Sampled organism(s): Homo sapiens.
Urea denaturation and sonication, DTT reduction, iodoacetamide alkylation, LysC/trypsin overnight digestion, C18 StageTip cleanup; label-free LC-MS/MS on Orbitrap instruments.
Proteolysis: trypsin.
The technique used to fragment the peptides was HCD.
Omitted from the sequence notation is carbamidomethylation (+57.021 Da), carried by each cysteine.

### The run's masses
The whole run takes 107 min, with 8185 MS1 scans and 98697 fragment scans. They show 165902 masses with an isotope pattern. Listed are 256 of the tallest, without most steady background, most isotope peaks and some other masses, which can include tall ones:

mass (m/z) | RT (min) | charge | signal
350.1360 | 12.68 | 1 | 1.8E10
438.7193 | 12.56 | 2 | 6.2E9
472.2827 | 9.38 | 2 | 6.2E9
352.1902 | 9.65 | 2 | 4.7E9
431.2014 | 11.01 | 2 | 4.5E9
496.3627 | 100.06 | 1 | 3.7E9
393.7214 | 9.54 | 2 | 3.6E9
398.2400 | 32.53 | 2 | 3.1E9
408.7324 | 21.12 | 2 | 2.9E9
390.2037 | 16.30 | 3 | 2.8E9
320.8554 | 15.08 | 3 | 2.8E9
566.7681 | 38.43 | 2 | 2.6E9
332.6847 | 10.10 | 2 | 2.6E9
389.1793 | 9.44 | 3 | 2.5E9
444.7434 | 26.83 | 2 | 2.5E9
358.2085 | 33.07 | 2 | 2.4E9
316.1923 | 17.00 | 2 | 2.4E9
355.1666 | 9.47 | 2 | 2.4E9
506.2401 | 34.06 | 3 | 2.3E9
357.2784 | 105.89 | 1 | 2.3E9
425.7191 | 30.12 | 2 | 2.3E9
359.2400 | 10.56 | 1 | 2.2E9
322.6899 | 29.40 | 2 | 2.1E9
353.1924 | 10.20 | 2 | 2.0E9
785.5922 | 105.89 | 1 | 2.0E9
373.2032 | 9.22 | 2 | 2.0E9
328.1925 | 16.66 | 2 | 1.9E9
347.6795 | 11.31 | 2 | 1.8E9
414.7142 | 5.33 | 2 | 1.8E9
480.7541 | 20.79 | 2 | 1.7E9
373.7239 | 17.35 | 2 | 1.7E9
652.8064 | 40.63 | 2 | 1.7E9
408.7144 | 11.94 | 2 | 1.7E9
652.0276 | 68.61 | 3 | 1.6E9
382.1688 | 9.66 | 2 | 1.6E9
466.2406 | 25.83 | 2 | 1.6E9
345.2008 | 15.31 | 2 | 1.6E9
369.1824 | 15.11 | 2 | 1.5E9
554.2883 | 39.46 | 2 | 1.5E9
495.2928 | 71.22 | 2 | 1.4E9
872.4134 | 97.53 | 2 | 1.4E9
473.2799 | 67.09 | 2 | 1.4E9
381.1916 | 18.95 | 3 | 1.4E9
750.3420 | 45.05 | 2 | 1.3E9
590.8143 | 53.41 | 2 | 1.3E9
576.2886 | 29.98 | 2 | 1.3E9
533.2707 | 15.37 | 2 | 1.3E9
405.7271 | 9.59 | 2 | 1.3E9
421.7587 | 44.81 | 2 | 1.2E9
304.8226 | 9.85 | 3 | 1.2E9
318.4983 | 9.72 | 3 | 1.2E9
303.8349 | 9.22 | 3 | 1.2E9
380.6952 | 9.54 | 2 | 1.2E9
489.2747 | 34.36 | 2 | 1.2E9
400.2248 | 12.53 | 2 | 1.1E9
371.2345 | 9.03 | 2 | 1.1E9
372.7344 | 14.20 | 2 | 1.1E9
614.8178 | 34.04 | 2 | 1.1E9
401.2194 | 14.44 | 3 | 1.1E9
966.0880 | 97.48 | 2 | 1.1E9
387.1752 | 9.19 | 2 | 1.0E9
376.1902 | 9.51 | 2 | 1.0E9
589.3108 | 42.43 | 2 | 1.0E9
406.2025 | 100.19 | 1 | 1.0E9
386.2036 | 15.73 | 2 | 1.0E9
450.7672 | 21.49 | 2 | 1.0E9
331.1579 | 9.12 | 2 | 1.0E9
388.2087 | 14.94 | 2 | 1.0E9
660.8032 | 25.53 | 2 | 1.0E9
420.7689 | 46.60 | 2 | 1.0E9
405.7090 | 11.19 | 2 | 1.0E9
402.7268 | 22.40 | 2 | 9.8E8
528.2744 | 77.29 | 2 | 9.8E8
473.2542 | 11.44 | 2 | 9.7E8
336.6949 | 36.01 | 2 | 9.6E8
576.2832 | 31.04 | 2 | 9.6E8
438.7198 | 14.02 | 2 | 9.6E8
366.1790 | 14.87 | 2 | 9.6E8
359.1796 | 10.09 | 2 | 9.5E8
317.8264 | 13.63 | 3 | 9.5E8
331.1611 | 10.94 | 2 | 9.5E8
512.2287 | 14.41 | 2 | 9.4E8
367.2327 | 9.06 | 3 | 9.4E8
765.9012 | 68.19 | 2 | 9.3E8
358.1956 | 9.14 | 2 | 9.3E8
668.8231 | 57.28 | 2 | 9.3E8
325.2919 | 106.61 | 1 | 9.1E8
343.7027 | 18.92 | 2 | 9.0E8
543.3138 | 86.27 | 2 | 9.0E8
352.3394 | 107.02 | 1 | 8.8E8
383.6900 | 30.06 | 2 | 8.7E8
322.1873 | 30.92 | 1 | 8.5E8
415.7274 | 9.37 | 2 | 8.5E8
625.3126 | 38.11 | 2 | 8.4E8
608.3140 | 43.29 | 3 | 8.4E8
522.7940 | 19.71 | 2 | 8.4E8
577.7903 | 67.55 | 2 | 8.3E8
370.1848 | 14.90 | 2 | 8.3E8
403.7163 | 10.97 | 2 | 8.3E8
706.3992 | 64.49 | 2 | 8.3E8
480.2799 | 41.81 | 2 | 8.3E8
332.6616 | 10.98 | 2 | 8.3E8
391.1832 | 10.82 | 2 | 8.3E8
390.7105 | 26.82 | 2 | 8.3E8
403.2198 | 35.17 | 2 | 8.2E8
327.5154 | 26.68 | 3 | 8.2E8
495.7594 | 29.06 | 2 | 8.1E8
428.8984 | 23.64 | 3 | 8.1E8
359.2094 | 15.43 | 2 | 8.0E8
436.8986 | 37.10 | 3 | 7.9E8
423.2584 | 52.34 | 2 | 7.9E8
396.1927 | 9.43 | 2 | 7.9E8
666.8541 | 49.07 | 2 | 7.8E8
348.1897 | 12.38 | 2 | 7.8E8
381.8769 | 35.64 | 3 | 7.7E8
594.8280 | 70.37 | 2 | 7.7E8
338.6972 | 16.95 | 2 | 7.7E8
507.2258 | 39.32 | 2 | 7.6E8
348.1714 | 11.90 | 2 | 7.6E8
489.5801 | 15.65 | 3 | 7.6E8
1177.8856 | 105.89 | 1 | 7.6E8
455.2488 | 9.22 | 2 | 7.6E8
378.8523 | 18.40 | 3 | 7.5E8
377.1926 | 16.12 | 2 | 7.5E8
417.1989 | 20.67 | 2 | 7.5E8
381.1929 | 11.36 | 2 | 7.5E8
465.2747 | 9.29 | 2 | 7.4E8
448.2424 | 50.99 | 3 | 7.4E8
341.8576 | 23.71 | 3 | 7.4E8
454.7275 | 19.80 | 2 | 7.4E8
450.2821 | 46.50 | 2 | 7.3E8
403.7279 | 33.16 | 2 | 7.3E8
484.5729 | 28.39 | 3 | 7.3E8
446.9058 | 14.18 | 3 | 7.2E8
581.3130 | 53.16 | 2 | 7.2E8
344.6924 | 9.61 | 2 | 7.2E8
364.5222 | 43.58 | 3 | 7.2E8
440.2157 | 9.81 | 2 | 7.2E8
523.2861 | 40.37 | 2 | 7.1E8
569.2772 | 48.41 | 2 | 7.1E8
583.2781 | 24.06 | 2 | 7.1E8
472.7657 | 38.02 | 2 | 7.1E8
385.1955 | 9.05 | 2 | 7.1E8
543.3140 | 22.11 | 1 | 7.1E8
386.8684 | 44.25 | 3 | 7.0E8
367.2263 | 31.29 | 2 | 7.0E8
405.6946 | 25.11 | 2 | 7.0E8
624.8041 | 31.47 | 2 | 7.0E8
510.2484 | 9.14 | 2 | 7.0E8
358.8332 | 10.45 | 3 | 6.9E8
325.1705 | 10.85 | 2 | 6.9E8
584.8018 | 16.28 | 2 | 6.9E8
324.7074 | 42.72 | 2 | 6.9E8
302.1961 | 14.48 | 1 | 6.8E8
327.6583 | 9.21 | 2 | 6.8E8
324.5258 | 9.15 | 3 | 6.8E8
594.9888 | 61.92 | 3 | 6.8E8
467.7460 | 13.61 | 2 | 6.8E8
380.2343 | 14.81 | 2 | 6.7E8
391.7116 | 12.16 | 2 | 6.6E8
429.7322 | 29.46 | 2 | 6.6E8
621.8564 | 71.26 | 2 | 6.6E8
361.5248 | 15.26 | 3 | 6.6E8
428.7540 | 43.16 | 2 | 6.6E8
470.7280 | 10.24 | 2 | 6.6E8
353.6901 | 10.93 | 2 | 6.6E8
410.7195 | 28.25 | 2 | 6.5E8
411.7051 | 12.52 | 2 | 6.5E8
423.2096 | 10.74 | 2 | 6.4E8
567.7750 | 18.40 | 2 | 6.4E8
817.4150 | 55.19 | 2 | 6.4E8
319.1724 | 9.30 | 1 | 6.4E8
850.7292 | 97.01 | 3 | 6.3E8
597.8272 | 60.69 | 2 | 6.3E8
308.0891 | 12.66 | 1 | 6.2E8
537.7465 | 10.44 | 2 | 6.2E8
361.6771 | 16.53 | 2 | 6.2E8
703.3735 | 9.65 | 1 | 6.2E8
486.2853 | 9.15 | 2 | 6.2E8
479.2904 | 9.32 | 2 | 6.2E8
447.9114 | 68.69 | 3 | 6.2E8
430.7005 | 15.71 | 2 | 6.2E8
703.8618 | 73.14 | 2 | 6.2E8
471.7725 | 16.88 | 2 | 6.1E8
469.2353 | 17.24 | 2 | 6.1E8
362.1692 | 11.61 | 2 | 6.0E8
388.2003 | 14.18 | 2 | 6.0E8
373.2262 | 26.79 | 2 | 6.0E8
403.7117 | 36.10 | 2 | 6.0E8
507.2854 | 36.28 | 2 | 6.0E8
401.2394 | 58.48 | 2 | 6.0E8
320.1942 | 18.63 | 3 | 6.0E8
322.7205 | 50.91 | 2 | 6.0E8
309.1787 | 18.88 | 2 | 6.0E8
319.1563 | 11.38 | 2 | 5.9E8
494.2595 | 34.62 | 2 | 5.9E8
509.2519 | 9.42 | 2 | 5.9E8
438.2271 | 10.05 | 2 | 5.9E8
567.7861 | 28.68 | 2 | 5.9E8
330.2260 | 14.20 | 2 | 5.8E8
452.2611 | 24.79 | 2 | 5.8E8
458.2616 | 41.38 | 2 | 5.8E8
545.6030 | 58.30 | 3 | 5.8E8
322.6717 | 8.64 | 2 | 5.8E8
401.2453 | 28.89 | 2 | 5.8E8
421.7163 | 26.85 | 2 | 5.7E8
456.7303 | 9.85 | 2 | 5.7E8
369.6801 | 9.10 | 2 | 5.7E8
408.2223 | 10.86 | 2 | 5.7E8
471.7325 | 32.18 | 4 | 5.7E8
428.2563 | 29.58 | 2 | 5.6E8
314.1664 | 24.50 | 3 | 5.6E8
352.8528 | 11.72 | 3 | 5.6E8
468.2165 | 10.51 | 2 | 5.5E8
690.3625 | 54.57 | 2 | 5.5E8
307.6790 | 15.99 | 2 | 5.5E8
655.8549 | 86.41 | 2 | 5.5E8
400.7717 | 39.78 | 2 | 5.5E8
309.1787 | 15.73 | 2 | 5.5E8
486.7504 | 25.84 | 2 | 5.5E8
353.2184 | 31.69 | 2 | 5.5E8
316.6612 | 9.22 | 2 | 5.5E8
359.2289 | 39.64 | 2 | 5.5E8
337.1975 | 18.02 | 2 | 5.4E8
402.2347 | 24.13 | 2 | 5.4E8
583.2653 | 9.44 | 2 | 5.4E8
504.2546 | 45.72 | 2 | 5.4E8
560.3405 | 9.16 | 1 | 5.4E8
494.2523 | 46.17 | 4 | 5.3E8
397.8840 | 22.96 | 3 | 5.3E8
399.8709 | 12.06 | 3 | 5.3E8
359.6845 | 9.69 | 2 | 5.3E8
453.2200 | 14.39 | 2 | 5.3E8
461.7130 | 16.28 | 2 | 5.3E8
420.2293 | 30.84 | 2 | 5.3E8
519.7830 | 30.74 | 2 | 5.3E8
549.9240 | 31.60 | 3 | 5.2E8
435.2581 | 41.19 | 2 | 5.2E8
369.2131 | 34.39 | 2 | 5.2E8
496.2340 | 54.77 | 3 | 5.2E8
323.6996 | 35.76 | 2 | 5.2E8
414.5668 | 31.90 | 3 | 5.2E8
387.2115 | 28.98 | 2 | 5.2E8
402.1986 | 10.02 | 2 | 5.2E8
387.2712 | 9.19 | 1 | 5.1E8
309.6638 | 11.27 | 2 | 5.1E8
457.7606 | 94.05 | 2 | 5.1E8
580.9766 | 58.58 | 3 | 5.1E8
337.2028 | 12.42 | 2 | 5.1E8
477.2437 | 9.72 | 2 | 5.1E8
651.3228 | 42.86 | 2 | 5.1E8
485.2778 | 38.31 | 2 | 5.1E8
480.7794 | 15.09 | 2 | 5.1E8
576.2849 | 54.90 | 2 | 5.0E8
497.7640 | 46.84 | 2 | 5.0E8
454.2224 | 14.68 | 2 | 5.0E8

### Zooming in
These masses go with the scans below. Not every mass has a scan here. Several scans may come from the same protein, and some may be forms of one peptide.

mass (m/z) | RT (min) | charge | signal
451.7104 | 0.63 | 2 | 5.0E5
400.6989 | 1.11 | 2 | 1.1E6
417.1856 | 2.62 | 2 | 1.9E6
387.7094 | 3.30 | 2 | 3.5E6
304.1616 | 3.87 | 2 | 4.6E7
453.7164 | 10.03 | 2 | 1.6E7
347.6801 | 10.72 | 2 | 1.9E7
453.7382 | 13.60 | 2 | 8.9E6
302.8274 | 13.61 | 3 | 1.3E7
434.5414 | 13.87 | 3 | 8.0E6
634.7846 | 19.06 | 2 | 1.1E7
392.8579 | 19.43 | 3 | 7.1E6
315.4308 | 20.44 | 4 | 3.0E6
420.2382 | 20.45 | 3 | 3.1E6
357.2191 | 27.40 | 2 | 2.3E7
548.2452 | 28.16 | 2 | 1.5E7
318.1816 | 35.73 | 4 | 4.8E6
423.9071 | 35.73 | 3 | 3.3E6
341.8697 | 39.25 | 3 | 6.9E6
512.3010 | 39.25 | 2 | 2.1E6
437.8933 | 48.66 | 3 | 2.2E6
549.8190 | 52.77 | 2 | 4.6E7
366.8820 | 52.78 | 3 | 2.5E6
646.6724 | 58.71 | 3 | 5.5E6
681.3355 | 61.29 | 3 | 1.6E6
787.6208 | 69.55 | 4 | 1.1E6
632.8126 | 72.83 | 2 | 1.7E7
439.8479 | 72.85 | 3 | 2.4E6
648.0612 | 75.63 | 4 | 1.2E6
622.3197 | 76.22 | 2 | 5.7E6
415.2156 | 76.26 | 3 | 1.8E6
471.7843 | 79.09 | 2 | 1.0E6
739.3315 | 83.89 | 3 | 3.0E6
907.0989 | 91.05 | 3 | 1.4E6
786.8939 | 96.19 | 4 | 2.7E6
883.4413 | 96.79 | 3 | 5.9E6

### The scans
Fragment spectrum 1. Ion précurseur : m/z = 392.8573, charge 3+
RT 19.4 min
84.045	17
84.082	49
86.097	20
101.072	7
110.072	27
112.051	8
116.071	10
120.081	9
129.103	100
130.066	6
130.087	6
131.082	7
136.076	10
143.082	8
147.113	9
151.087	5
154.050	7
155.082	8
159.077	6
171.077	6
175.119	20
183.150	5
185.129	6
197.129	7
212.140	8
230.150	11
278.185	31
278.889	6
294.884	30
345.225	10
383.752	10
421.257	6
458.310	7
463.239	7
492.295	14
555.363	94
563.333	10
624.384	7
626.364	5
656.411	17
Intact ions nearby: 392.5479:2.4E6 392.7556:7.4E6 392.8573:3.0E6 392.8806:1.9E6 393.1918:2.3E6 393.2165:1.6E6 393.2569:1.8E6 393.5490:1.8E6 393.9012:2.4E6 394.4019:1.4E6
Best match: SM[+15.9949]QNHAAVFR, probability 90%
Fragment annotation: 84.045 immonium Q-NH3 | 101.072 immonium Q | 110.072 immonium H | 120.081 immonium F | 171.077 b2-CH4SO | 175.119 y1 | 421.257 y3 | 463.239 y8-NH3^2+ | 492.295 y4 | 563.333 y5

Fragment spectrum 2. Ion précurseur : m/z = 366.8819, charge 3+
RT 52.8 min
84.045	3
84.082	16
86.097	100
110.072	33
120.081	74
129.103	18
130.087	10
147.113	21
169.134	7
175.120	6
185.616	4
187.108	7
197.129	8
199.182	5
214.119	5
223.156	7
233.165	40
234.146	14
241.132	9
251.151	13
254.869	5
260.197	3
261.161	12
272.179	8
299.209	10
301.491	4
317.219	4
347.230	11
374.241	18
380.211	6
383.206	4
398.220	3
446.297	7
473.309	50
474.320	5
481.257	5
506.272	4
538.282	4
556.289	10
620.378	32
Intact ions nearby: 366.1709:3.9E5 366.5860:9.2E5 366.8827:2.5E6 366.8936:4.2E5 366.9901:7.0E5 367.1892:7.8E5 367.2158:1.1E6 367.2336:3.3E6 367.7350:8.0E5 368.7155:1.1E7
Best match: HLFTGPVLSK, probability 99%
Fragment annotation: 84.082 immonium K-NH3 | 86.097 immonium L/I | 110.072 immonium H | 120.081 immonium F | 129.103 y1-H2O | 130.087 y1-NH3 | 147.113 y1 | 169.134 internal-PV-CO | 197.129 internal-PV | 223.156 a2 | 233.165 internal-LF-CO | 234.146 y2 | 241.132 b4-H2O^2+ | 251.151 b2 | 261.161 internal-LF | 272.179 y5^2+ | 347.230 y3 | 380.211 b3-H2O | 398.220 b3 | 446.297 y4 | 481.257 b4-H2O | 538.282 b5-H2O | 556.289 b5

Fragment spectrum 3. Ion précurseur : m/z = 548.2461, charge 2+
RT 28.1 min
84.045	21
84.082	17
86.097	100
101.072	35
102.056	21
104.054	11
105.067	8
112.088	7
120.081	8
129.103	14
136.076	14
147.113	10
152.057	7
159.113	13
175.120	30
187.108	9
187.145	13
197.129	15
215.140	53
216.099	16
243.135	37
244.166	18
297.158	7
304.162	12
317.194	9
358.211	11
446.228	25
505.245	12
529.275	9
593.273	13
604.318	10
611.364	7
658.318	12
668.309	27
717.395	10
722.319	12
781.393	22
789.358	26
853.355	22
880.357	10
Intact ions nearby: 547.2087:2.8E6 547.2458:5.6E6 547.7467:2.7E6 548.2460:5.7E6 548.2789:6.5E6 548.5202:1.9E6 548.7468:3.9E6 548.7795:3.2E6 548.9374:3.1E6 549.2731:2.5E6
Best match: LEMEM[+15.9949]EAAR, probability 99%
Fragment annotation: 84.045 immonium E-H2O | 86.097 immonium L/I | 102.056 immonium E | 104.054 immonium M | 112.088 immonium R-NH3 | 175.120 y1 | 215.140 a2 | 243.135 b2 | 317.194 y3 | 529.275 y5-CH4SO | 593.273 y5 | 658.318 y6-CH4SO | 722.319 y6 | 789.358 y7-CH4SO | 853.355 y7
Likely also present: VSQLYM[+15.9949]NPK [z=2] - 147.113 y1 | 187.108 b2 | 244.166 y2 | 358.211 y3 | 505.245 y4 | 668.309 y5 | 781.393 y6

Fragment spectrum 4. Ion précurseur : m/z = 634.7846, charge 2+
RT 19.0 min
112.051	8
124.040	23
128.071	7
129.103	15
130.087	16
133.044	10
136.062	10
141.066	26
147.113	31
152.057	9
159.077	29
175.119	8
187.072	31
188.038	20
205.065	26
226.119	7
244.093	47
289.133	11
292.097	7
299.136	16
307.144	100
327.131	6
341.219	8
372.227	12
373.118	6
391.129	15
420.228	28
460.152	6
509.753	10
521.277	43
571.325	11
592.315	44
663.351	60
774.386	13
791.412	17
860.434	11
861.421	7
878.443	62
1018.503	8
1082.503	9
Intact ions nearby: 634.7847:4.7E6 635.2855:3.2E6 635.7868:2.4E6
Best match: GEGM[+15.9949]SQAATICK, probability 99%
Fragment annotation: 129.103 y1-H2O | 130.087 y1-NH3 | 133.044 immonium C(cam) | 147.113 y1 | 159.077 a2 | 187.072 b2 | 205.065 internal-GM[+15.9949] | 244.093 b3 | 289.133 y2-H2O | 292.097 internal-GM[+15.9949]S | 307.144 y2 | 327.131 b4-CH4SO | 373.118 b4-H2O | 391.129 b4 | 420.228 y3 | 460.152 b5-H2O | 521.277 y4 | 592.315 y5 | 663.351 y6 | 774.386 y7-NH3 | 791.412 y7 | 860.434 y8-H2O | 861.421 y8-NH3 | 878.443 y8 | 1018.503 y10-CH4SO | 1082.503 y10

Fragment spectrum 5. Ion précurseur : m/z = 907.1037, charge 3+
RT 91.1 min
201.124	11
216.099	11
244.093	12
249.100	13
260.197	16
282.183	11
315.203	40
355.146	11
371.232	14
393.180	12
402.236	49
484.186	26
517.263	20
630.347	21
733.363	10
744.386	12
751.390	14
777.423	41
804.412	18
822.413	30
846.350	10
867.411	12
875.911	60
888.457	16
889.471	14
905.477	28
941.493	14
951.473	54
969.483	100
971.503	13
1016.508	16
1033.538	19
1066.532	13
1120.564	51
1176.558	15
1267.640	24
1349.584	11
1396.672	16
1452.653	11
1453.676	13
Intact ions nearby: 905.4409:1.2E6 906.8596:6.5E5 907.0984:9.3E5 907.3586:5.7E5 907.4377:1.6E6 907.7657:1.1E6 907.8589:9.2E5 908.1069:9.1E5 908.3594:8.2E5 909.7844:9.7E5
Best match: ENTGVLHAFPPCEFSQQFLDSPAK, probability 99%
Fragment annotation: 201.124 y2-NH3 | 216.099 a2 | 244.093 b2 | 315.203 y3 | 355.146 internal-PPC | 371.232 internal-TGVL | 402.236 y4 | 484.186 internal-PPCE | 517.263 y5 | 630.347 y6 | 733.363 b7-H2O | 777.423 y7 | 822.413 b8 | 875.911 y15^2+ | 888.457 y8-NH3 | 905.477 y8 | 941.493 a9 | 951.473 b9-H2O | 969.483 b9 | 1016.508 y9-NH3 | 1033.538 y9 | 1066.532 b10 | 1120.564 y10 | 1267.640 y11 | 1396.672 y12 | 1452.653 b13

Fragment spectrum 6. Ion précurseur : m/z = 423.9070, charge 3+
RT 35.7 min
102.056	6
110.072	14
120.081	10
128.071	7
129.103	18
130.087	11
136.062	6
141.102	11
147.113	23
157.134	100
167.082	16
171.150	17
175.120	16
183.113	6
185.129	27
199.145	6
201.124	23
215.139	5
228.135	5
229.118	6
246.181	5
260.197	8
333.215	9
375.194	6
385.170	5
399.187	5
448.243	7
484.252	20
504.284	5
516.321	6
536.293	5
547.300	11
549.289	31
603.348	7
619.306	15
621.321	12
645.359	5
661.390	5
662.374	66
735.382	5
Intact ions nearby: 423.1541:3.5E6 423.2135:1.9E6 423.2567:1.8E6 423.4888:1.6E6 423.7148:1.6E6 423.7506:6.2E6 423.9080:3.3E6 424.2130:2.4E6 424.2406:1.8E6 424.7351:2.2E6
Best match: VVLSLHHPPDR, probability 90%
Fragment annotation: 110.072 immonium H | 171.150 a2 | 175.120 y1 | 199.145 b2 | 484.252 y4 | 536.293 y9^2+ | 621.321 y5

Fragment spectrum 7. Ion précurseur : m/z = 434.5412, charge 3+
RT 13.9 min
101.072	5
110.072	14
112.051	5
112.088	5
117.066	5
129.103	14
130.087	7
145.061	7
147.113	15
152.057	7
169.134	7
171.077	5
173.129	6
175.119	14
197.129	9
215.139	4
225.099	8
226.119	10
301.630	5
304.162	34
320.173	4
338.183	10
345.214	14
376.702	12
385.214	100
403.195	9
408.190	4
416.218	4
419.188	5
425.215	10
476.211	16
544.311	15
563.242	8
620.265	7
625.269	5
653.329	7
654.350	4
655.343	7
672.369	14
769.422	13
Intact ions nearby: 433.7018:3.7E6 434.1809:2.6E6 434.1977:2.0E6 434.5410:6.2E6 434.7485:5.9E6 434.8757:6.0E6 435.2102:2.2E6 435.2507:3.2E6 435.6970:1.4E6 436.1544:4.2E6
Best match: ISHLSGSGSGDER, probability 99%
Fragment annotation: 110.072 immonium H | 112.088 immonium R-NH3 | 173.129 a2 | 175.119 y1 | 301.630 y6-H2O^2+ | 304.162 y2 | 320.173 b3-H2O | 338.183 b3 | 419.188 y3 | 425.215 internal-SHLS | 476.211 y4 | 563.242 y5 | 620.265 y6

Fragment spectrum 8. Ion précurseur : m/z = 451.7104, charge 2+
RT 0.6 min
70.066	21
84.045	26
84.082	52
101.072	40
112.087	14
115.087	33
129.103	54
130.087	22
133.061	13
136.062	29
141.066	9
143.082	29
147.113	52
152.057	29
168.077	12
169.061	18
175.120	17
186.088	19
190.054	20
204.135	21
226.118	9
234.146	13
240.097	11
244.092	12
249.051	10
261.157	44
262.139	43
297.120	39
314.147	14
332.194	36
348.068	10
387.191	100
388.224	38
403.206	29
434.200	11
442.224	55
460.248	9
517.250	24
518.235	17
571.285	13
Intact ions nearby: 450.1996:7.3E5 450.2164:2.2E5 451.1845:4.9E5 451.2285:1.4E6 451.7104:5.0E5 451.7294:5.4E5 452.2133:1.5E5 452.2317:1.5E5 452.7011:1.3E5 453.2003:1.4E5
Best match: AADQNGGGGR, probability 90%
Fragment annotation: 84.045 immonium Q-NH3 | 101.072 immonium Q | 112.087 immonium R-NH3 | 115.087 a2 | 143.082 b2 | 175.120 y1 | 240.097 b3-H2O | 403.206 y5 | 517.250 y6

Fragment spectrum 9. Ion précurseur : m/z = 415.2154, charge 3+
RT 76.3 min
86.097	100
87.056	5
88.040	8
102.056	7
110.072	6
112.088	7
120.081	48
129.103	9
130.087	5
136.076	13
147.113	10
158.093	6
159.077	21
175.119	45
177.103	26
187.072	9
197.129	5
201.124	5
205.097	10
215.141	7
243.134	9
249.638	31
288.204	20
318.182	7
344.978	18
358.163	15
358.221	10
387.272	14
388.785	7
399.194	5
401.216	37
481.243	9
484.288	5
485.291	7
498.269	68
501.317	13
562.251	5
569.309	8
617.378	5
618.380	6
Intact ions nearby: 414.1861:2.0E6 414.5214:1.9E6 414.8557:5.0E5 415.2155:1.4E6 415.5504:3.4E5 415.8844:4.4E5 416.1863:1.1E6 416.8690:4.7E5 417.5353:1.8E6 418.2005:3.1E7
Best match: GFLEDLAPPER, probability 99%
Fragment annotation: 86.097 immonium L/I | 88.040 immonium D | 102.056 immonium E | 112.088 immonium R-NH3 | 120.081 immonium F | 158.093 y1-NH3 | 175.119 y1 | 177.103 a2 | 205.097 b2 | 215.141 internal-LE-CO | 243.134 internal-LE | 249.638 y4^2+ | 318.182 b3 | 358.163 internal-LED | 401.216 y3 | 481.243 y4-NH3 | 498.269 y4 | 562.251 b5 | 569.309 y5

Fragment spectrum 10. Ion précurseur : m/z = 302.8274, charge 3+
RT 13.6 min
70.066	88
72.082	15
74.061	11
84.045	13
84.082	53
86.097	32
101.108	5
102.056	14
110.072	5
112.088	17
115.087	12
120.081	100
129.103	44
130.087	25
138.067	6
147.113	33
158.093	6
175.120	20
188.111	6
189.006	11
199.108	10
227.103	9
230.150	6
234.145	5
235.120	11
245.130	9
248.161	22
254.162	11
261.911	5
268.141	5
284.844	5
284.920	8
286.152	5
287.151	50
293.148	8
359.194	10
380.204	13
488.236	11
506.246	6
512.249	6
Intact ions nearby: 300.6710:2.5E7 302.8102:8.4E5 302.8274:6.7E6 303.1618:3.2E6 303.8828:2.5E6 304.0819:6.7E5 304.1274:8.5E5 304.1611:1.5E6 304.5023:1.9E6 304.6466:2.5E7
Best match: FRPEETK, probability 98%
Fragment annotation: 70.066 immonium P | 74.061 y1^2+ | 84.045 immonium E-H2O | 84.082 immonium K-NH3 | 101.108 immonium K | 102.056 immonium E | 112.088 immonium R-NH3 | 120.081 immonium F | 129.103 y1-H2O | 130.087 y1-NH3 | 147.113 y1 | 199.108 internal-PE-CO | 227.103 internal-PE | 230.150 y2-H2O | 248.161 y2 | 254.162 internal-RP | 287.151 b2-NH3 | 293.148 y5-H2O^2+ | 359.194 y3-H2O | 380.204 y6^2+ | 488.236 y4-H2O | 506.246 y4 | 512.249 internal-RPEE

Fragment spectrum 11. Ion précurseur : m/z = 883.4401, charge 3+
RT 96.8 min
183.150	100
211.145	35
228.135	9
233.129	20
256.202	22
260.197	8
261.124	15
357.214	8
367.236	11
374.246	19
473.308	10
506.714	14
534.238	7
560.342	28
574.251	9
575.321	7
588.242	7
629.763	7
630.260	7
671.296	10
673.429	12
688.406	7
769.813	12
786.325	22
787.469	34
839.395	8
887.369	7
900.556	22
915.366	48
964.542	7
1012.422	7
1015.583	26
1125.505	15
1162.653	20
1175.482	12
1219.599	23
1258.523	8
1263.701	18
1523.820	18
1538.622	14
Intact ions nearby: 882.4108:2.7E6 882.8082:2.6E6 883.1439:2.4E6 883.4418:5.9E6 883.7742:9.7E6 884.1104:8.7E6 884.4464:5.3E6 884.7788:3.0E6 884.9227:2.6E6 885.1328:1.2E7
Best match: PLPYLCHDEPYTFDINLSVNLK, probability 99%
Fragment annotation: 183.150 a2 | 211.145 b2 | 228.135 internal-IN | 233.129 internal-PY-CO | 260.197 y2 | 261.124 internal-PY | 357.214 y3-NH3 | 374.246 y3 | 473.308 y4 | 534.238 internal-PYLC | 560.342 y5 | 574.251 internal-YLCH | 671.296 internal-PYLCH | 673.429 y6 | 786.325 internal-PYLCHD | 787.469 y7 | 900.556 y8 | 1015.583 y9 | 1125.505 b9 | 1162.653 y10 | 1219.599 y20^2+ | 1263.701 y11 | 1523.820 y13

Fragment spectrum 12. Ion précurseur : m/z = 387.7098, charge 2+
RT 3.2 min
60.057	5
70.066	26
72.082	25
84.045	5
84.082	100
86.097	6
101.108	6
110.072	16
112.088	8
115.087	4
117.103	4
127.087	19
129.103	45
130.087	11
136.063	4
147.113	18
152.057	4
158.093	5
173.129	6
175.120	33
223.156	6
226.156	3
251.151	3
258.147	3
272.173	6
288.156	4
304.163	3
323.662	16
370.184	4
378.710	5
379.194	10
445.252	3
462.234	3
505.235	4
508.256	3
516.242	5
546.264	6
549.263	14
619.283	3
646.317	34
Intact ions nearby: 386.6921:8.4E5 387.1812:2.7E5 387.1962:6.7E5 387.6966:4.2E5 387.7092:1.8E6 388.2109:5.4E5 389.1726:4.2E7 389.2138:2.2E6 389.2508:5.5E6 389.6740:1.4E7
Best match: KPSASER, probability 98%
Fragment annotation: 70.066 immonium P | 84.045 immonium E-H2O | 84.082 immonium K-NH3 | 101.108 a1 | 112.088 immonium R-NH3 | 158.093 y1-NH3 | 175.120 y1 | 226.156 b2 | 304.163 y2 | 323.662 y6^2+ | 379.194 precursor-NH3^2+ | 462.234 y4 | 549.263 y5 | 646.317 y6

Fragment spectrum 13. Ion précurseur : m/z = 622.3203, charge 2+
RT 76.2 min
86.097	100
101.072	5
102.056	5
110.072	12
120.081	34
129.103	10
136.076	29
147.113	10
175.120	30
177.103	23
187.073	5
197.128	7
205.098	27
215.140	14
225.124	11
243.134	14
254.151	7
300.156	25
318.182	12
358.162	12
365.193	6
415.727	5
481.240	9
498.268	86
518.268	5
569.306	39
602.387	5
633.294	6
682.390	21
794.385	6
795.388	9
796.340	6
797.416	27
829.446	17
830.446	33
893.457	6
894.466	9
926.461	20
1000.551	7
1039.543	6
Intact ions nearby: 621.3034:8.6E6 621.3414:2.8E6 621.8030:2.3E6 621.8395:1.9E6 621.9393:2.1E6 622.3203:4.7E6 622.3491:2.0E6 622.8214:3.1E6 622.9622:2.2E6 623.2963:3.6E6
Same neutral mass as scan 9, at another charge and at about the same time. Shared peaks include scan 9's b2, b3, y1, y4 and y5.
Best match: GFLEDLAPPER, probability 99%
Fragment annotation: 86.097 immonium L/I | 102.056 immonium E | 120.081 immonium F | 175.120 y1 | 177.103 a2 | 205.098 b2 | 215.140 internal-LE-CO | 225.124 internal-LE-H2O | 243.134 internal-LE | 300.156 internal-DLA | 318.182 b3 | 358.162 internal-LED | 481.240 y4-NH3 | 498.268 y4 | 569.306 y5 | 682.390 y6 | 797.416 y7 | 926.461 y8 | 1039.543 y9

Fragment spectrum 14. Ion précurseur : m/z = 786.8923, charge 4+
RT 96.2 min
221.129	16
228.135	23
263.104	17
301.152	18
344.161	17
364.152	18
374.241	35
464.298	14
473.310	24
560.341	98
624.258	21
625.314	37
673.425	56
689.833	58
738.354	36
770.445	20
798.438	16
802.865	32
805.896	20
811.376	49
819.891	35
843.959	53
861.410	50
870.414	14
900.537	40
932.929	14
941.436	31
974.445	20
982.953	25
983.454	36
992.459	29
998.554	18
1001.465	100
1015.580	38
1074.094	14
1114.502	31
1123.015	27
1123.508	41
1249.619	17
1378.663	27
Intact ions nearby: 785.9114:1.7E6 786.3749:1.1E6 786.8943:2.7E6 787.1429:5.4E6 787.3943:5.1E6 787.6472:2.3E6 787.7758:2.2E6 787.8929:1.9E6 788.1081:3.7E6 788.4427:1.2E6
Relative to scan 11, this peptide measures about 496.24 Da heavier. Recurring here: scan 11's y3, y4, y5, y6 and y9.
Best match: QDPRPLPYLCHDEPYTFDINLSVNLK, probability 90%
Fragment annotation: 228.135 internal-IN | 263.104 internal-FD | 301.152 internal-SVN | 364.152 internal-TFD | 374.241 y3 | 464.298 internal-PRPL | 473.310 y4 | 560.341 y5 | 673.425 y6 | 770.445 y7-NH3 | 802.865 b13-NH3^2+ | 811.376 b13^2+ | 932.929 b15-NH3^2+ | 941.436 b15^2+ | 982.953 b16-H2O^2+ | 983.454 b16-NH3^2+ | 998.554 y9-NH3 | 1015.580 y9 | 1114.502 b18-NH3^2+ | 1123.015 b18^2+ | 1123.508 b18^2+ isotope

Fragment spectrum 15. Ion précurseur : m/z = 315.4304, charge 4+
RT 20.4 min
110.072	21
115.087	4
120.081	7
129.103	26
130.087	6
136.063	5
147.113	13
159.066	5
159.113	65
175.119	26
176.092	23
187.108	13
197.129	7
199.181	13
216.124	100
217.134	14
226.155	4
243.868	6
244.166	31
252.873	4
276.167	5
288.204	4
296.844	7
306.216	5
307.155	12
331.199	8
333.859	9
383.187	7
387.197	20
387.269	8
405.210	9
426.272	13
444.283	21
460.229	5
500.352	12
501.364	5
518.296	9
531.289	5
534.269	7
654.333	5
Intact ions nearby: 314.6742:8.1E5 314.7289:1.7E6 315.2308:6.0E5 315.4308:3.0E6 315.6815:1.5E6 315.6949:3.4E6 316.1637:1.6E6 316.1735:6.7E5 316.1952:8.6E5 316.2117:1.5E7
Best match: LLIHQGPSHTR, probability 90%
Fragment annotation: 110.072 immonium H | 175.119 y1 | 199.181 a2 | 276.167 y2 | 307.155 y8^3+ | 383.187 y7-NH3^2+ | 460.229 y8^2+ | 654.333 y6

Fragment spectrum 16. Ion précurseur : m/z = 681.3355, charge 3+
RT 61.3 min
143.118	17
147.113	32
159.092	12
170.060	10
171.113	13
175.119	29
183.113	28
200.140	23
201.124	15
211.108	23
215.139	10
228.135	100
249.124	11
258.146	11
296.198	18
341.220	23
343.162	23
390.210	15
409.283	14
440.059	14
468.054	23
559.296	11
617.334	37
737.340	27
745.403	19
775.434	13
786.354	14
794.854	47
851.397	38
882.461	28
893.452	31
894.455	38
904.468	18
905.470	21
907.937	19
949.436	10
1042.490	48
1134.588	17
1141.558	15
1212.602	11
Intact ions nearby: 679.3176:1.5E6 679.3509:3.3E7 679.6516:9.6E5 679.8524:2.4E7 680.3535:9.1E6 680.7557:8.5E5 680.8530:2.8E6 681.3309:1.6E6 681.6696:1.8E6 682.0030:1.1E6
Best match: LNLLDTCAVCHQNIQSR, probability 99%
Fragment annotation: 143.118 internal-AV-CO | 171.113 internal-AV | 175.119 y1 | 200.140 a2 | 211.108 b2-NH3 | 228.135 b2 | 341.220 b3 | 390.210 y3 | 617.334 y5 | 737.340 y12^2+ | 745.403 y6 | 794.854 y13^2+ | 851.397 y14^2+ | 882.461 y7 | 907.937 y15^2+ | 1042.490 y8 | 1141.558 y9 | 1212.602 y10

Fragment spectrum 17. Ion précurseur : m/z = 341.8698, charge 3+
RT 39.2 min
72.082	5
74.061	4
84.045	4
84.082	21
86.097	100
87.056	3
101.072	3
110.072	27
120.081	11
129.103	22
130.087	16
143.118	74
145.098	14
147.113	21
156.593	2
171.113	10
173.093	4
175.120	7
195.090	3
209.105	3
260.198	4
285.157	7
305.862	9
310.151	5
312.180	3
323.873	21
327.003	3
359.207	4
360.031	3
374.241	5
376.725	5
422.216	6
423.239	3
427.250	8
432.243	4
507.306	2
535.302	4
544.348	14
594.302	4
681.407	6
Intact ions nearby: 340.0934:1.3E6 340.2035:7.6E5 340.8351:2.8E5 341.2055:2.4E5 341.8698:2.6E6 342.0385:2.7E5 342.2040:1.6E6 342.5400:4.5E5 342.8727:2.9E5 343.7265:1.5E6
Best match: GLTAHGINIK, probability 99%
Fragment annotation: 74.061 y1^2+ | 84.082 immonium K-NH3 | 86.097 immonium L/I | 87.056 immonium N | 110.072 immonium H | 129.103 y1-H2O | 130.087 y1-NH3 | 143.118 a2 | 145.098 internal-TA-CO | 147.113 y1 | 171.113 b2 | 173.093 internal-TA | 195.090 internal-HG | 209.105 internal-AH | 260.198 y2 | 285.157 internal-GIN | 310.151 internal-TAH | 374.241 y3 | 376.725 y7^2+ | 422.216 internal-HGIN | 423.239 internal-LTAH | 427.250 y8^2+ | 544.348 y5 | 681.407 y6

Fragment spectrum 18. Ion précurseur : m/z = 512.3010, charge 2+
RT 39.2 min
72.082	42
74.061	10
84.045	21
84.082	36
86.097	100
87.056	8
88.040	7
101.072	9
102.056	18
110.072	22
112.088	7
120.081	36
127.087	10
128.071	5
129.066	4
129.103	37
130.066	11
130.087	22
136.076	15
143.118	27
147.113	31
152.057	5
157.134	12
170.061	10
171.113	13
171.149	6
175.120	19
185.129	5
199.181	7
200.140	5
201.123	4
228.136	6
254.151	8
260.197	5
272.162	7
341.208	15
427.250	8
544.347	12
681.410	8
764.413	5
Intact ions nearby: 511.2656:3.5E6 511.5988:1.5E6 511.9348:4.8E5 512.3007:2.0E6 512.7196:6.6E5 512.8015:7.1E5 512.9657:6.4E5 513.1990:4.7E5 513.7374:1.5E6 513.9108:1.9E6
Same neutral mass as scan 17, at another charge and at about the same time. Shared peaks include that scan's b2, y1, y2, y5, y6 and y8^2+.
Best match: GLTAHGINIK, probability 99%
Fragment annotation: 74.061 immonium T | 84.082 immonium K-NH3 | 86.097 immonium L/I | 87.056 immonium N | 110.072 immonium H | 129.103 y1-H2O | 130.087 y1-NH3 | 143.118 a2 | 147.113 y1 | 171.113 b2 | 200.140 internal-IN-CO | 228.136 internal-IN | 254.151 b3-H2O | 260.197 y2 | 272.162 b3 | 341.208 y6^2+ | 427.250 y8^2+ | 544.347 y5 | 681.410 y6 | 764.413 b8

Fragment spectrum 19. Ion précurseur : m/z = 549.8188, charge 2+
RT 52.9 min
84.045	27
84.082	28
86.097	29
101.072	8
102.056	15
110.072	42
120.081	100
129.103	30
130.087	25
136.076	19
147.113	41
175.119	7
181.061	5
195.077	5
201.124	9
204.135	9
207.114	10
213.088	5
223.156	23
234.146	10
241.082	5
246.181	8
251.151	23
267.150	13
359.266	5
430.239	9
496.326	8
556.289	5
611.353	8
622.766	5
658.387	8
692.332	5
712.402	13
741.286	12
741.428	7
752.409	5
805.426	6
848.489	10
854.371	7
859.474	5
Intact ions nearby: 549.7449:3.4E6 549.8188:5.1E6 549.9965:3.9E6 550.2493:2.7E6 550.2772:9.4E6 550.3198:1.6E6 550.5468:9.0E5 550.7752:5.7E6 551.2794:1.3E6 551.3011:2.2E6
Same neutral mass as scan 2, at another charge and at about the same time. The peaks in common include that scan's b2, b5, y1 and y2.
Best match: HLFTGPVLSK, probability 99%
Fragment annotation: 84.082 immonium K-NH3 | 86.097 immonium L/I | 110.072 immonium H | 120.081 immonium F | 129.103 y1-H2O | 130.087 y1-NH3 | 147.113 y1 | 201.124 internal-LS | 223.156 a2 | 234.146 y2 | 251.151 b2 | 556.289 b5 | 752.409 b7 | 848.489 y8

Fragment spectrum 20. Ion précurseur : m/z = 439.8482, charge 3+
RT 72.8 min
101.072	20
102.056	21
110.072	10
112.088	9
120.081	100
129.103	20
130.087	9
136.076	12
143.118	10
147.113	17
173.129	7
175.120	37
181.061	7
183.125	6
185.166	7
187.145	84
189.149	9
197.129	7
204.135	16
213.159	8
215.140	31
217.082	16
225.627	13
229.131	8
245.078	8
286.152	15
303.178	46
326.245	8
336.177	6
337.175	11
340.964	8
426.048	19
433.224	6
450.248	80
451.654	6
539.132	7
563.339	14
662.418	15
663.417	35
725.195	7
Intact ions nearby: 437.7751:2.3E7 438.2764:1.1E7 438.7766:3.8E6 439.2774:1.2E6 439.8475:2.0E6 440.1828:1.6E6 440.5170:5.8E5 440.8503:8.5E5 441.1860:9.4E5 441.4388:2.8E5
Best match: DEQLESLFQR, carrying an iron(III) ion in place of three protons (+52.911 Da) at an undetermined site, probability 90%
Fragment annotation: 101.072 immonium Q | 102.056 immonium E | 112.088 immonium R-NH3 | 120.081 immonium F | 175.120 y1 | 217.082 internal-ES | 225.627 y3^2+ | 286.152 y2-NH3 | 303.178 y2 | 426.048 b3 | 433.224 y3-NH3 | 450.248 y3 | 539.132 b4

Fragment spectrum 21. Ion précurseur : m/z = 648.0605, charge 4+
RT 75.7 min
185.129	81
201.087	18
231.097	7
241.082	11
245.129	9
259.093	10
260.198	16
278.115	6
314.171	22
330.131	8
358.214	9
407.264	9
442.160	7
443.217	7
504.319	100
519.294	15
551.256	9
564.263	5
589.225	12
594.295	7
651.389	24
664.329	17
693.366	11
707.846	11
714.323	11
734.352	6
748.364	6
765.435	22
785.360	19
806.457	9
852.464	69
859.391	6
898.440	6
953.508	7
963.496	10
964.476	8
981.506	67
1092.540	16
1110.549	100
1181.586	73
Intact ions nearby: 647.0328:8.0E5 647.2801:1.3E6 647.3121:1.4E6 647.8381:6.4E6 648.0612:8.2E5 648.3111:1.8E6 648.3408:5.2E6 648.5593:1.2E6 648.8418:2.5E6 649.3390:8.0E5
Best match: AHDGGIYAISW[+3.9949]SPDSTHLLSASGDK, probability 40%
Fragment annotation: 443.217 y13^3+ | 551.256 b6 | 564.263 y6 | 664.329 y13^2+ | 707.846 y14^2+ | 714.323 b7 | 785.360 b8 | 898.440 b9

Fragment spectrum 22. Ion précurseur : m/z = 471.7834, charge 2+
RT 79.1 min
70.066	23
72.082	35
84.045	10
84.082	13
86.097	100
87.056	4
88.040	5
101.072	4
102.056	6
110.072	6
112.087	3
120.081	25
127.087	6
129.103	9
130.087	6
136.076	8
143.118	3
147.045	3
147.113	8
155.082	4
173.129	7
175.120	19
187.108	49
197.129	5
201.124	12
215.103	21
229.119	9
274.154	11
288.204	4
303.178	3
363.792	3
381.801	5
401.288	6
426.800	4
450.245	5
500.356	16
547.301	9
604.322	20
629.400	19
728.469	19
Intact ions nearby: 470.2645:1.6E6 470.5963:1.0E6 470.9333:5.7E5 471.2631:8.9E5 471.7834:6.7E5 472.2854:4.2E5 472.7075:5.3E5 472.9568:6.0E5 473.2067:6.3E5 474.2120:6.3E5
Best match: DVVEVLLR, probability 99%
Fragment annotation: 72.082 immonium V | 84.045 immonium E-H2O | 86.097 immonium L/I | 88.040 a1 | 102.056 immonium E | 112.087 immonium R-NH3 | 175.120 y1 | 187.108 a2 | 201.124 internal-VE-CO | 215.103 b2 | 229.119 internal-VE | 288.204 y2 | 401.288 y3 | 500.356 y4 | 629.400 y5 | 728.469 y6

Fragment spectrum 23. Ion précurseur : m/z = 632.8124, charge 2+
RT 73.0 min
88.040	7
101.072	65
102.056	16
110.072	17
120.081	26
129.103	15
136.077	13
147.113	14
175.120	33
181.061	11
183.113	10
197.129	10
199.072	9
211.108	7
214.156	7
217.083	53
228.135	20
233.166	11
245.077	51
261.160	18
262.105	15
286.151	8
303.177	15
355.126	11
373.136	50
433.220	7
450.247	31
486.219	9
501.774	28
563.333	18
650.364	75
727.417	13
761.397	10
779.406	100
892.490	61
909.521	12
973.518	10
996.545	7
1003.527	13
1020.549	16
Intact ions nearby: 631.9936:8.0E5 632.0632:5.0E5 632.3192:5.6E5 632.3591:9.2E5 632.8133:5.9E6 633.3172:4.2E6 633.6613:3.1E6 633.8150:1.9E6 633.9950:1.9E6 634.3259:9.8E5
Relative to scan 20, the neutral mass is about 52.91 Da lighter. The peaks in common include that scan's y1, y2 and y3. Moved by the same mass: that scan's b3 to 373.136, b4 to 486.219.
Best match: DEQLESLFQR, probability 99%
Fragment annotation: 88.040 a1 | 101.072 immonium Q | 102.056 immonium E | 120.081 immonium F | 175.120 y1 | 217.083 a2 | 233.166 internal-LF-CO | 245.077 b2 | 261.160 internal-LF | 286.151 y2-NH3 | 303.177 y2 | 355.126 b3-H2O | 373.136 b3 | 433.220 y3-NH3 | 450.247 y3 | 486.219 b4 | 501.774 y8-H2O^2+ | 563.333 y4 | 650.364 y5 | 761.397 y6-H2O | 779.406 y6 | 892.490 y7 | 1003.527 y8-NH3 | 1020.549 y8

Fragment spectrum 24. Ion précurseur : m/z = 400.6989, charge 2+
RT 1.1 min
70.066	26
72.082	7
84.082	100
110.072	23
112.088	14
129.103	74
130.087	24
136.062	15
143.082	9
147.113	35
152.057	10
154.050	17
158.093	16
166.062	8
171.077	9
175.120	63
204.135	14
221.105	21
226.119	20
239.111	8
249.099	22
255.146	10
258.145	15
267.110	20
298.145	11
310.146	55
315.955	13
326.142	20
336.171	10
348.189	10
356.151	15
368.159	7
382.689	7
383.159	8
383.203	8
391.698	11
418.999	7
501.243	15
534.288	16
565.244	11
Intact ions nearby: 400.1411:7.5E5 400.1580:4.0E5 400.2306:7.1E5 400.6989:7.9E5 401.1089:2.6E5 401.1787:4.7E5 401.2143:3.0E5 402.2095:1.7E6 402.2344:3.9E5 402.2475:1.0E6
Best match: EHSVSNK, probability 90%
Fragment annotation: 72.082 immonium V | 84.082 immonium K-NH3 | 110.072 immonium H | 129.103 y1-H2O | 130.087 y1-NH3 | 147.113 y1 | 249.099 b2-H2O | 267.110 b2 | 348.189 y3 | 391.698 precursor-H2O^2+ | 534.288 y5

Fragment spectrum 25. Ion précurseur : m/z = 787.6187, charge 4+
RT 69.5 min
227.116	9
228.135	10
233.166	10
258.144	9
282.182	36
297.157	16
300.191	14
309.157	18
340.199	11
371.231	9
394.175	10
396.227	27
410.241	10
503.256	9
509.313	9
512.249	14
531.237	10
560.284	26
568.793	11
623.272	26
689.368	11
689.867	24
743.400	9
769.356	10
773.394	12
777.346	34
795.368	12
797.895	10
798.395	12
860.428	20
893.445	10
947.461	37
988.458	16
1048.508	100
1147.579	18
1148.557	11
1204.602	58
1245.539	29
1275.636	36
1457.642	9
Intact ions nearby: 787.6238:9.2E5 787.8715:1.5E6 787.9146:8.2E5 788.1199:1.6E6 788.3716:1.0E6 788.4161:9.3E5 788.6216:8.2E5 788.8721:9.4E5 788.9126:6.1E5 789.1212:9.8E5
Best match: PIFQESPSHLLEESPPNPCSEQLHCSK, probability 90%
Fragment annotation: 309.157 internal-PPN | 340.199 b3-H2O | 394.175 y3 | 512.249 b9^2+ | 531.237 y4 | 560.284 b10-NH3^2+ | 568.793 b10^2+ | 623.272 y10^2+ | 689.867 b12^2+ | 777.346 y13^2+ | 797.895 b14^2+ | 798.395 b14^2+ isotope | 988.458 y8 | 1245.539 y10 | 1457.642 b25^2+

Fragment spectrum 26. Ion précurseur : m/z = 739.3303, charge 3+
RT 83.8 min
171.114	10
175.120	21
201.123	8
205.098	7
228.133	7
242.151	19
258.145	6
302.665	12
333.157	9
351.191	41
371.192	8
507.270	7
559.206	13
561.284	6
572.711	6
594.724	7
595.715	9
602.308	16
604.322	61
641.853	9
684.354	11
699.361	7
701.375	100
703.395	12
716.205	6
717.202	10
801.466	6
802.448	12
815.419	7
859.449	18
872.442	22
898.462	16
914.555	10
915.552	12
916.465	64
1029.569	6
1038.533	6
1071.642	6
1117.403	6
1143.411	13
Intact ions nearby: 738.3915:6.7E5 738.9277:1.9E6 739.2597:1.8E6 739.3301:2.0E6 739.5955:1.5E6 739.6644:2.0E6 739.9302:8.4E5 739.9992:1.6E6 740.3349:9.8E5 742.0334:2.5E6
Best match: FGQAATMEGIGAIGGTPPAFNR with an iron(III) ion in place of three protons (+52.911 Da) (unlocalised), probability 40%
Fragment annotation: 171.114 internal-GI | 175.120 y1 | 205.098 b2 | 228.133 internal-GIG | 242.151 internal-IGA | 302.665 y5^2+ | 333.157 b3 | 351.191 y6^2+ | 507.270 y4 | 604.322 y5 | 684.354 y6-NH3 | 701.375 y6 | 859.449 y8 | 898.462 y9-H2O | 916.465 y9

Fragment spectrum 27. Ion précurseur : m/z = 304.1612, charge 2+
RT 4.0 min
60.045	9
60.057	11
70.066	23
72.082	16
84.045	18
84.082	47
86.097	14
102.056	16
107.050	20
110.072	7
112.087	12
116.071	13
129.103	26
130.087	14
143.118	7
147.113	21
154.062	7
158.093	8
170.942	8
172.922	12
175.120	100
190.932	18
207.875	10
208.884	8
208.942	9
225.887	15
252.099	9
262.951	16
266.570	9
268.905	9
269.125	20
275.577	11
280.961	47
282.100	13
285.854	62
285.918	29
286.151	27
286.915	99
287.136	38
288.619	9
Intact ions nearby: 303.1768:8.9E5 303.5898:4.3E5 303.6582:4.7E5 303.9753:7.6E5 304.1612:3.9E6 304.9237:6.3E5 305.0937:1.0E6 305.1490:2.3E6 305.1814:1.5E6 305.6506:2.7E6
Best match: no reliable match

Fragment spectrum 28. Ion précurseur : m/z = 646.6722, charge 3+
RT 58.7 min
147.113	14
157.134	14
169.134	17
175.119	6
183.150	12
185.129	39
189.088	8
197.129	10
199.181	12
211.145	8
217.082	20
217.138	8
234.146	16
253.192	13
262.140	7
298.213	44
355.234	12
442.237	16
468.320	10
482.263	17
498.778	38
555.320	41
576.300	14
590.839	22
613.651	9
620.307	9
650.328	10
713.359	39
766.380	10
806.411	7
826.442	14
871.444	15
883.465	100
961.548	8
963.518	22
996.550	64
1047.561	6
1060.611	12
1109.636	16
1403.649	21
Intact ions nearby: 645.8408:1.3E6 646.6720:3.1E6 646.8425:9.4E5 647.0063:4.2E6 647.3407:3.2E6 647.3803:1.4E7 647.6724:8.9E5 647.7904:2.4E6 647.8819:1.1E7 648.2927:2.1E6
Best match: VPPIKPNAGEESVMNLDK, probability 90%
Fragment annotation: 147.113 y1 | 169.134 a2 | 197.129 b2 | 262.140 y2 | 613.651 y17^3+ | 620.307 y5 | 766.380 y14^2+ | 806.411 y7 | 871.444 y16^2+ | 1403.649 y13
Likely also present: LAILGIHNEVSK [z=2] - 185.129 b2 | 234.146 y2 | 298.213 b3 | 468.320 b5 | 576.300 y5 | 713.359 y6 | 826.442 y7 | 883.465 y8 | 961.548 b9 | 996.550 y9 | 1060.611 b10 | 1109.636 y10

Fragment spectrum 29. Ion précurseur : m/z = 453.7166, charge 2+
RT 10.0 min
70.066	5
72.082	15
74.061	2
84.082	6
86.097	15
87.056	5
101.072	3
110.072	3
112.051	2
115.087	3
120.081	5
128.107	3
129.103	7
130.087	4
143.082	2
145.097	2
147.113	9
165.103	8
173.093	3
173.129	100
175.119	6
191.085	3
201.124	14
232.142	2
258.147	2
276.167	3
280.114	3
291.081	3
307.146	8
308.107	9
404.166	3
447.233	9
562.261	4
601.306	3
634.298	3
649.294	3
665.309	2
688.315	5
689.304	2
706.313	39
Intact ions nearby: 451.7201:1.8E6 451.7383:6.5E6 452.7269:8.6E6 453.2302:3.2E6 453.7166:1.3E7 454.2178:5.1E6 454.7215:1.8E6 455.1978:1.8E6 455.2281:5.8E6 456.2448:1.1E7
Best match: SIGSDSQGR, probability 99%
Fragment annotation: 86.097 immonium L/I | 101.072 immonium Q | 173.129 a2 | 175.119 y1 | 201.124 b2 | 232.142 y2 | 258.147 b3 | 447.233 y4 | 562.261 y5 | 649.294 y6 | 706.313 y7

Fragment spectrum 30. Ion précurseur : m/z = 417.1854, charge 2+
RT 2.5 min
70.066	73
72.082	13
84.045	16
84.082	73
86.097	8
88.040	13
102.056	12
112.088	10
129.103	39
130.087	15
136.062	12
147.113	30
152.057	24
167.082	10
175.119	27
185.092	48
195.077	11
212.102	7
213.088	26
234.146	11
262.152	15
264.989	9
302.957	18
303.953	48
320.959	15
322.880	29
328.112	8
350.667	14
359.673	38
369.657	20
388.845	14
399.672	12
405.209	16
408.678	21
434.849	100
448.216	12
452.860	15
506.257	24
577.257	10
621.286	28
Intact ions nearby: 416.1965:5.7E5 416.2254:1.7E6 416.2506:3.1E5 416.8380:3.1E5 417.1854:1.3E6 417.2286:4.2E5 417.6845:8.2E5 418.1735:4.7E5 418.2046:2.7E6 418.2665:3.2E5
Best match: DPDTGNSK, probability 99%
Fragment annotation: 70.066 immonium P | 84.082 immonium K-NH3 | 88.040 a1 | 129.103 y1-H2O | 130.087 y1-NH3 | 147.113 y1 | 185.092 a2 | 195.077 b2-H2O | 213.088 b2 | 234.146 y2 | 328.112 b3 | 350.667 y7-H2O^2+ | 359.673 y7^2+ | 405.209 y4 | 506.257 y5 | 621.286 y6

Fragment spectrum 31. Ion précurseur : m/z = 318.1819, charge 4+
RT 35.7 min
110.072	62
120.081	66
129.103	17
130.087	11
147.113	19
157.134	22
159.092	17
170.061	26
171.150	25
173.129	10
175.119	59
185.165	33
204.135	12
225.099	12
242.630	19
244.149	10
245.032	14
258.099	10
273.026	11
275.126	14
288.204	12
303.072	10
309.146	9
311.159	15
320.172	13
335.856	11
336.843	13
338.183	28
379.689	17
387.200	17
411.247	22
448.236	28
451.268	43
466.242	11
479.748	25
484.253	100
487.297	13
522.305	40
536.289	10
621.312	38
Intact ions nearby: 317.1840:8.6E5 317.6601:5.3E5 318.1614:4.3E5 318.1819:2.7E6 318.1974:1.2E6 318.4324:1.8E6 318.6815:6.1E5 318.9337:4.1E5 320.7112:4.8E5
The same neutral mass as scan 6, in a different charge state and at about the same time. Recurring here: scan 6's y1, y4, y5 and y9^2+.
Best match: VVLSLHHPPDR, probability 99%
Fragment annotation: 110.072 immonium H | 171.150 a2 | 175.119 y1 | 242.630 y4^2+ | 275.126 internal-HH | 311.159 y5^2+ | 320.172 internal-SLH-H2O | 338.183 internal-SLH | 379.689 y6^2+ | 387.200 y3 | 451.268 internal-LSLH | 466.242 y4-H2O | 479.748 y8^2+ | 484.253 y4 | 536.289 y9^2+ | 621.312 y5

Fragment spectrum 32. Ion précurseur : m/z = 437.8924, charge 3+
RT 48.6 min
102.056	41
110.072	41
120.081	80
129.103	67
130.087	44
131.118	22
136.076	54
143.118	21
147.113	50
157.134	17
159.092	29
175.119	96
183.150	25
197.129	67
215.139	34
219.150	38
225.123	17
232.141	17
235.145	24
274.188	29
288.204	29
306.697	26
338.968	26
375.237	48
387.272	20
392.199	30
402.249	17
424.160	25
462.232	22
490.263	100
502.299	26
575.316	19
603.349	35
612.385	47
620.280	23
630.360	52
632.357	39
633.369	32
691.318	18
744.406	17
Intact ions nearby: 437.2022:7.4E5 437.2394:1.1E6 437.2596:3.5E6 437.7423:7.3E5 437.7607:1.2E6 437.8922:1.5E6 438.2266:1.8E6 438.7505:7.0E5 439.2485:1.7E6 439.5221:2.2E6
Best match: DNHGLTALDTVR, probability 99%
Fragment annotation: 110.072 immonium H | 175.119 y1 | 274.188 y2 | 375.237 y3 | 424.160 b4 | 490.263 y4 | 603.349 y5 | 620.280 b6-H2O | 691.318 b7-H2O

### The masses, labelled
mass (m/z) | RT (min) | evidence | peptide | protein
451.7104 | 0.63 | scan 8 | AADQNGGGGR | DERL1
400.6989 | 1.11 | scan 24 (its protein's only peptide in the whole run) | EHSVSNK | TTF2 (rests on one peptide)
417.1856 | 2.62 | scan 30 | DPDTGNSK | SF3B4
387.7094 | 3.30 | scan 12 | KPSASER | PCM1
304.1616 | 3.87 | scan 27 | unlabelled | -
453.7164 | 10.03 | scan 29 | SIGSDSQGR | PCM1
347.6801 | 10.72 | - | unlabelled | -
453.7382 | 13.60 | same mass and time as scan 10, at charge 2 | FRPEETK | MRPL2
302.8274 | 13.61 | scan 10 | FRPEETK | MRPL2
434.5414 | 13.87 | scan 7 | ISHLSGSGSGDER | RBM15
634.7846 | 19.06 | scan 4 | GEGM[+15.9949]SQAATICK | FAH
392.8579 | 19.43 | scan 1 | SM[+15.9949]QNHAAVFR | SDHA
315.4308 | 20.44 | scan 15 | LLIHQGPSHTR | ANKS1A
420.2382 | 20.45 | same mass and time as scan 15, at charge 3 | LLIHQGPSHTR | ANKS1A
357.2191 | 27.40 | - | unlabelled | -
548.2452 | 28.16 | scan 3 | LEMEM[+15.9949]EAAR | NONO
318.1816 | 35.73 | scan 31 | VVLSLHHPPDR | NUP98
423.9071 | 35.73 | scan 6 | VVLSLHHPPDR | NUP98
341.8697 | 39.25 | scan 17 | GLTAHGINIK | CARS2
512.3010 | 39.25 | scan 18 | GLTAHGINIK | CARS2
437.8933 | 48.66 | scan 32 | DNHGLTALDTVR | ANKS1A
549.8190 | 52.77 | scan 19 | HLFTGPVLSK | FAH
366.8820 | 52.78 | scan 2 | HLFTGPVLSK | FAH
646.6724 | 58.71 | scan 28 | VPPIKPNAGEESVMNLDK | SDHA
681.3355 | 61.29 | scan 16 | LNLLDTCAVCHQNIQSR | TRIM24
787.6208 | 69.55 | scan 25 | PIFQESPSHLLEESPPNPCSEQLHCSK | SPAG5
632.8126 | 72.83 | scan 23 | DEQLESLFQR | EIF2S1
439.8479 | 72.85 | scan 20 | DEQLESLFQR with an iron(III) ion in place of three protons (+52.911 Da); the site is not settled | EIF2S1
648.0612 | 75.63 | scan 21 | AHDGGIYAISW[+3.9949]SPDSTHLLSASGDK (only a guess) | WDR1, if the peptide is right
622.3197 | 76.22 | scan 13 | GFLEDLAPPER | NUP98
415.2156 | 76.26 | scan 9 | GFLEDLAPPER | NUP98
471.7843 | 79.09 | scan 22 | DVVEVLLR | ANKS1A
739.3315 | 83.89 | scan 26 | FGQAATMEGIGAIGGTPPAFNR with an iron(III) ion in place of three protons (+52.911 Da) (unlocalised) (only a guess) | NONO, if the peptide is right
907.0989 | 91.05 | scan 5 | ENTGVLHAFPPCEFSQQFLDSPAK | RBM15
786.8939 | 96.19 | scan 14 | QDPRPLPYLCHDEPYTFDINLSVNLK | FAH
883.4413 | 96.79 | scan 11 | PLPYLCHDEPYTFDINLSVNLK | FAH

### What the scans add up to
- Scans 1 and 28: 2 peptides of Succinate dehydrogenase [ubiquinone] flavoprotein subunit, mitochondrial (SDHA, P31040). These scans cover residues 481-498 and 518-527 of its 664 residues.
- Scans 2, 4, 11, 14 and 19: 4 peptides of Fumarylacetoacetase (FAH, P16930). These scans cover residues 48-57 and 279-316 of its 419 residues.
- Scans 5 and 7: 2 peptides of RNA-binding protein 15 (RBM15, Q96T37). These scans cover residues 204-216 and 915-938 of its 977 residues.
- Scans 6, 9, 13 and 31: 2 peptides of Nuclear pore complex protein Nup98-Nup96 (NUP98, P52948). These scans cover residues 1669-1679 and 1757-1767 of its 1817 residues.
- Scans 12 and 29: 2 peptides of Pericentriolar material 1 protein (PCM1, Q15154). These scans cover residues 116-124 and 382-388 of its 2024 residues.
- Scans 15, 22 and 32: 3 peptides of Ankyrin repeat and SAM domain-containing protein 1A (ANKS1A, Q92625). These scans cover residues 94-101, 131-141 and 277-288 of its 1134 residues.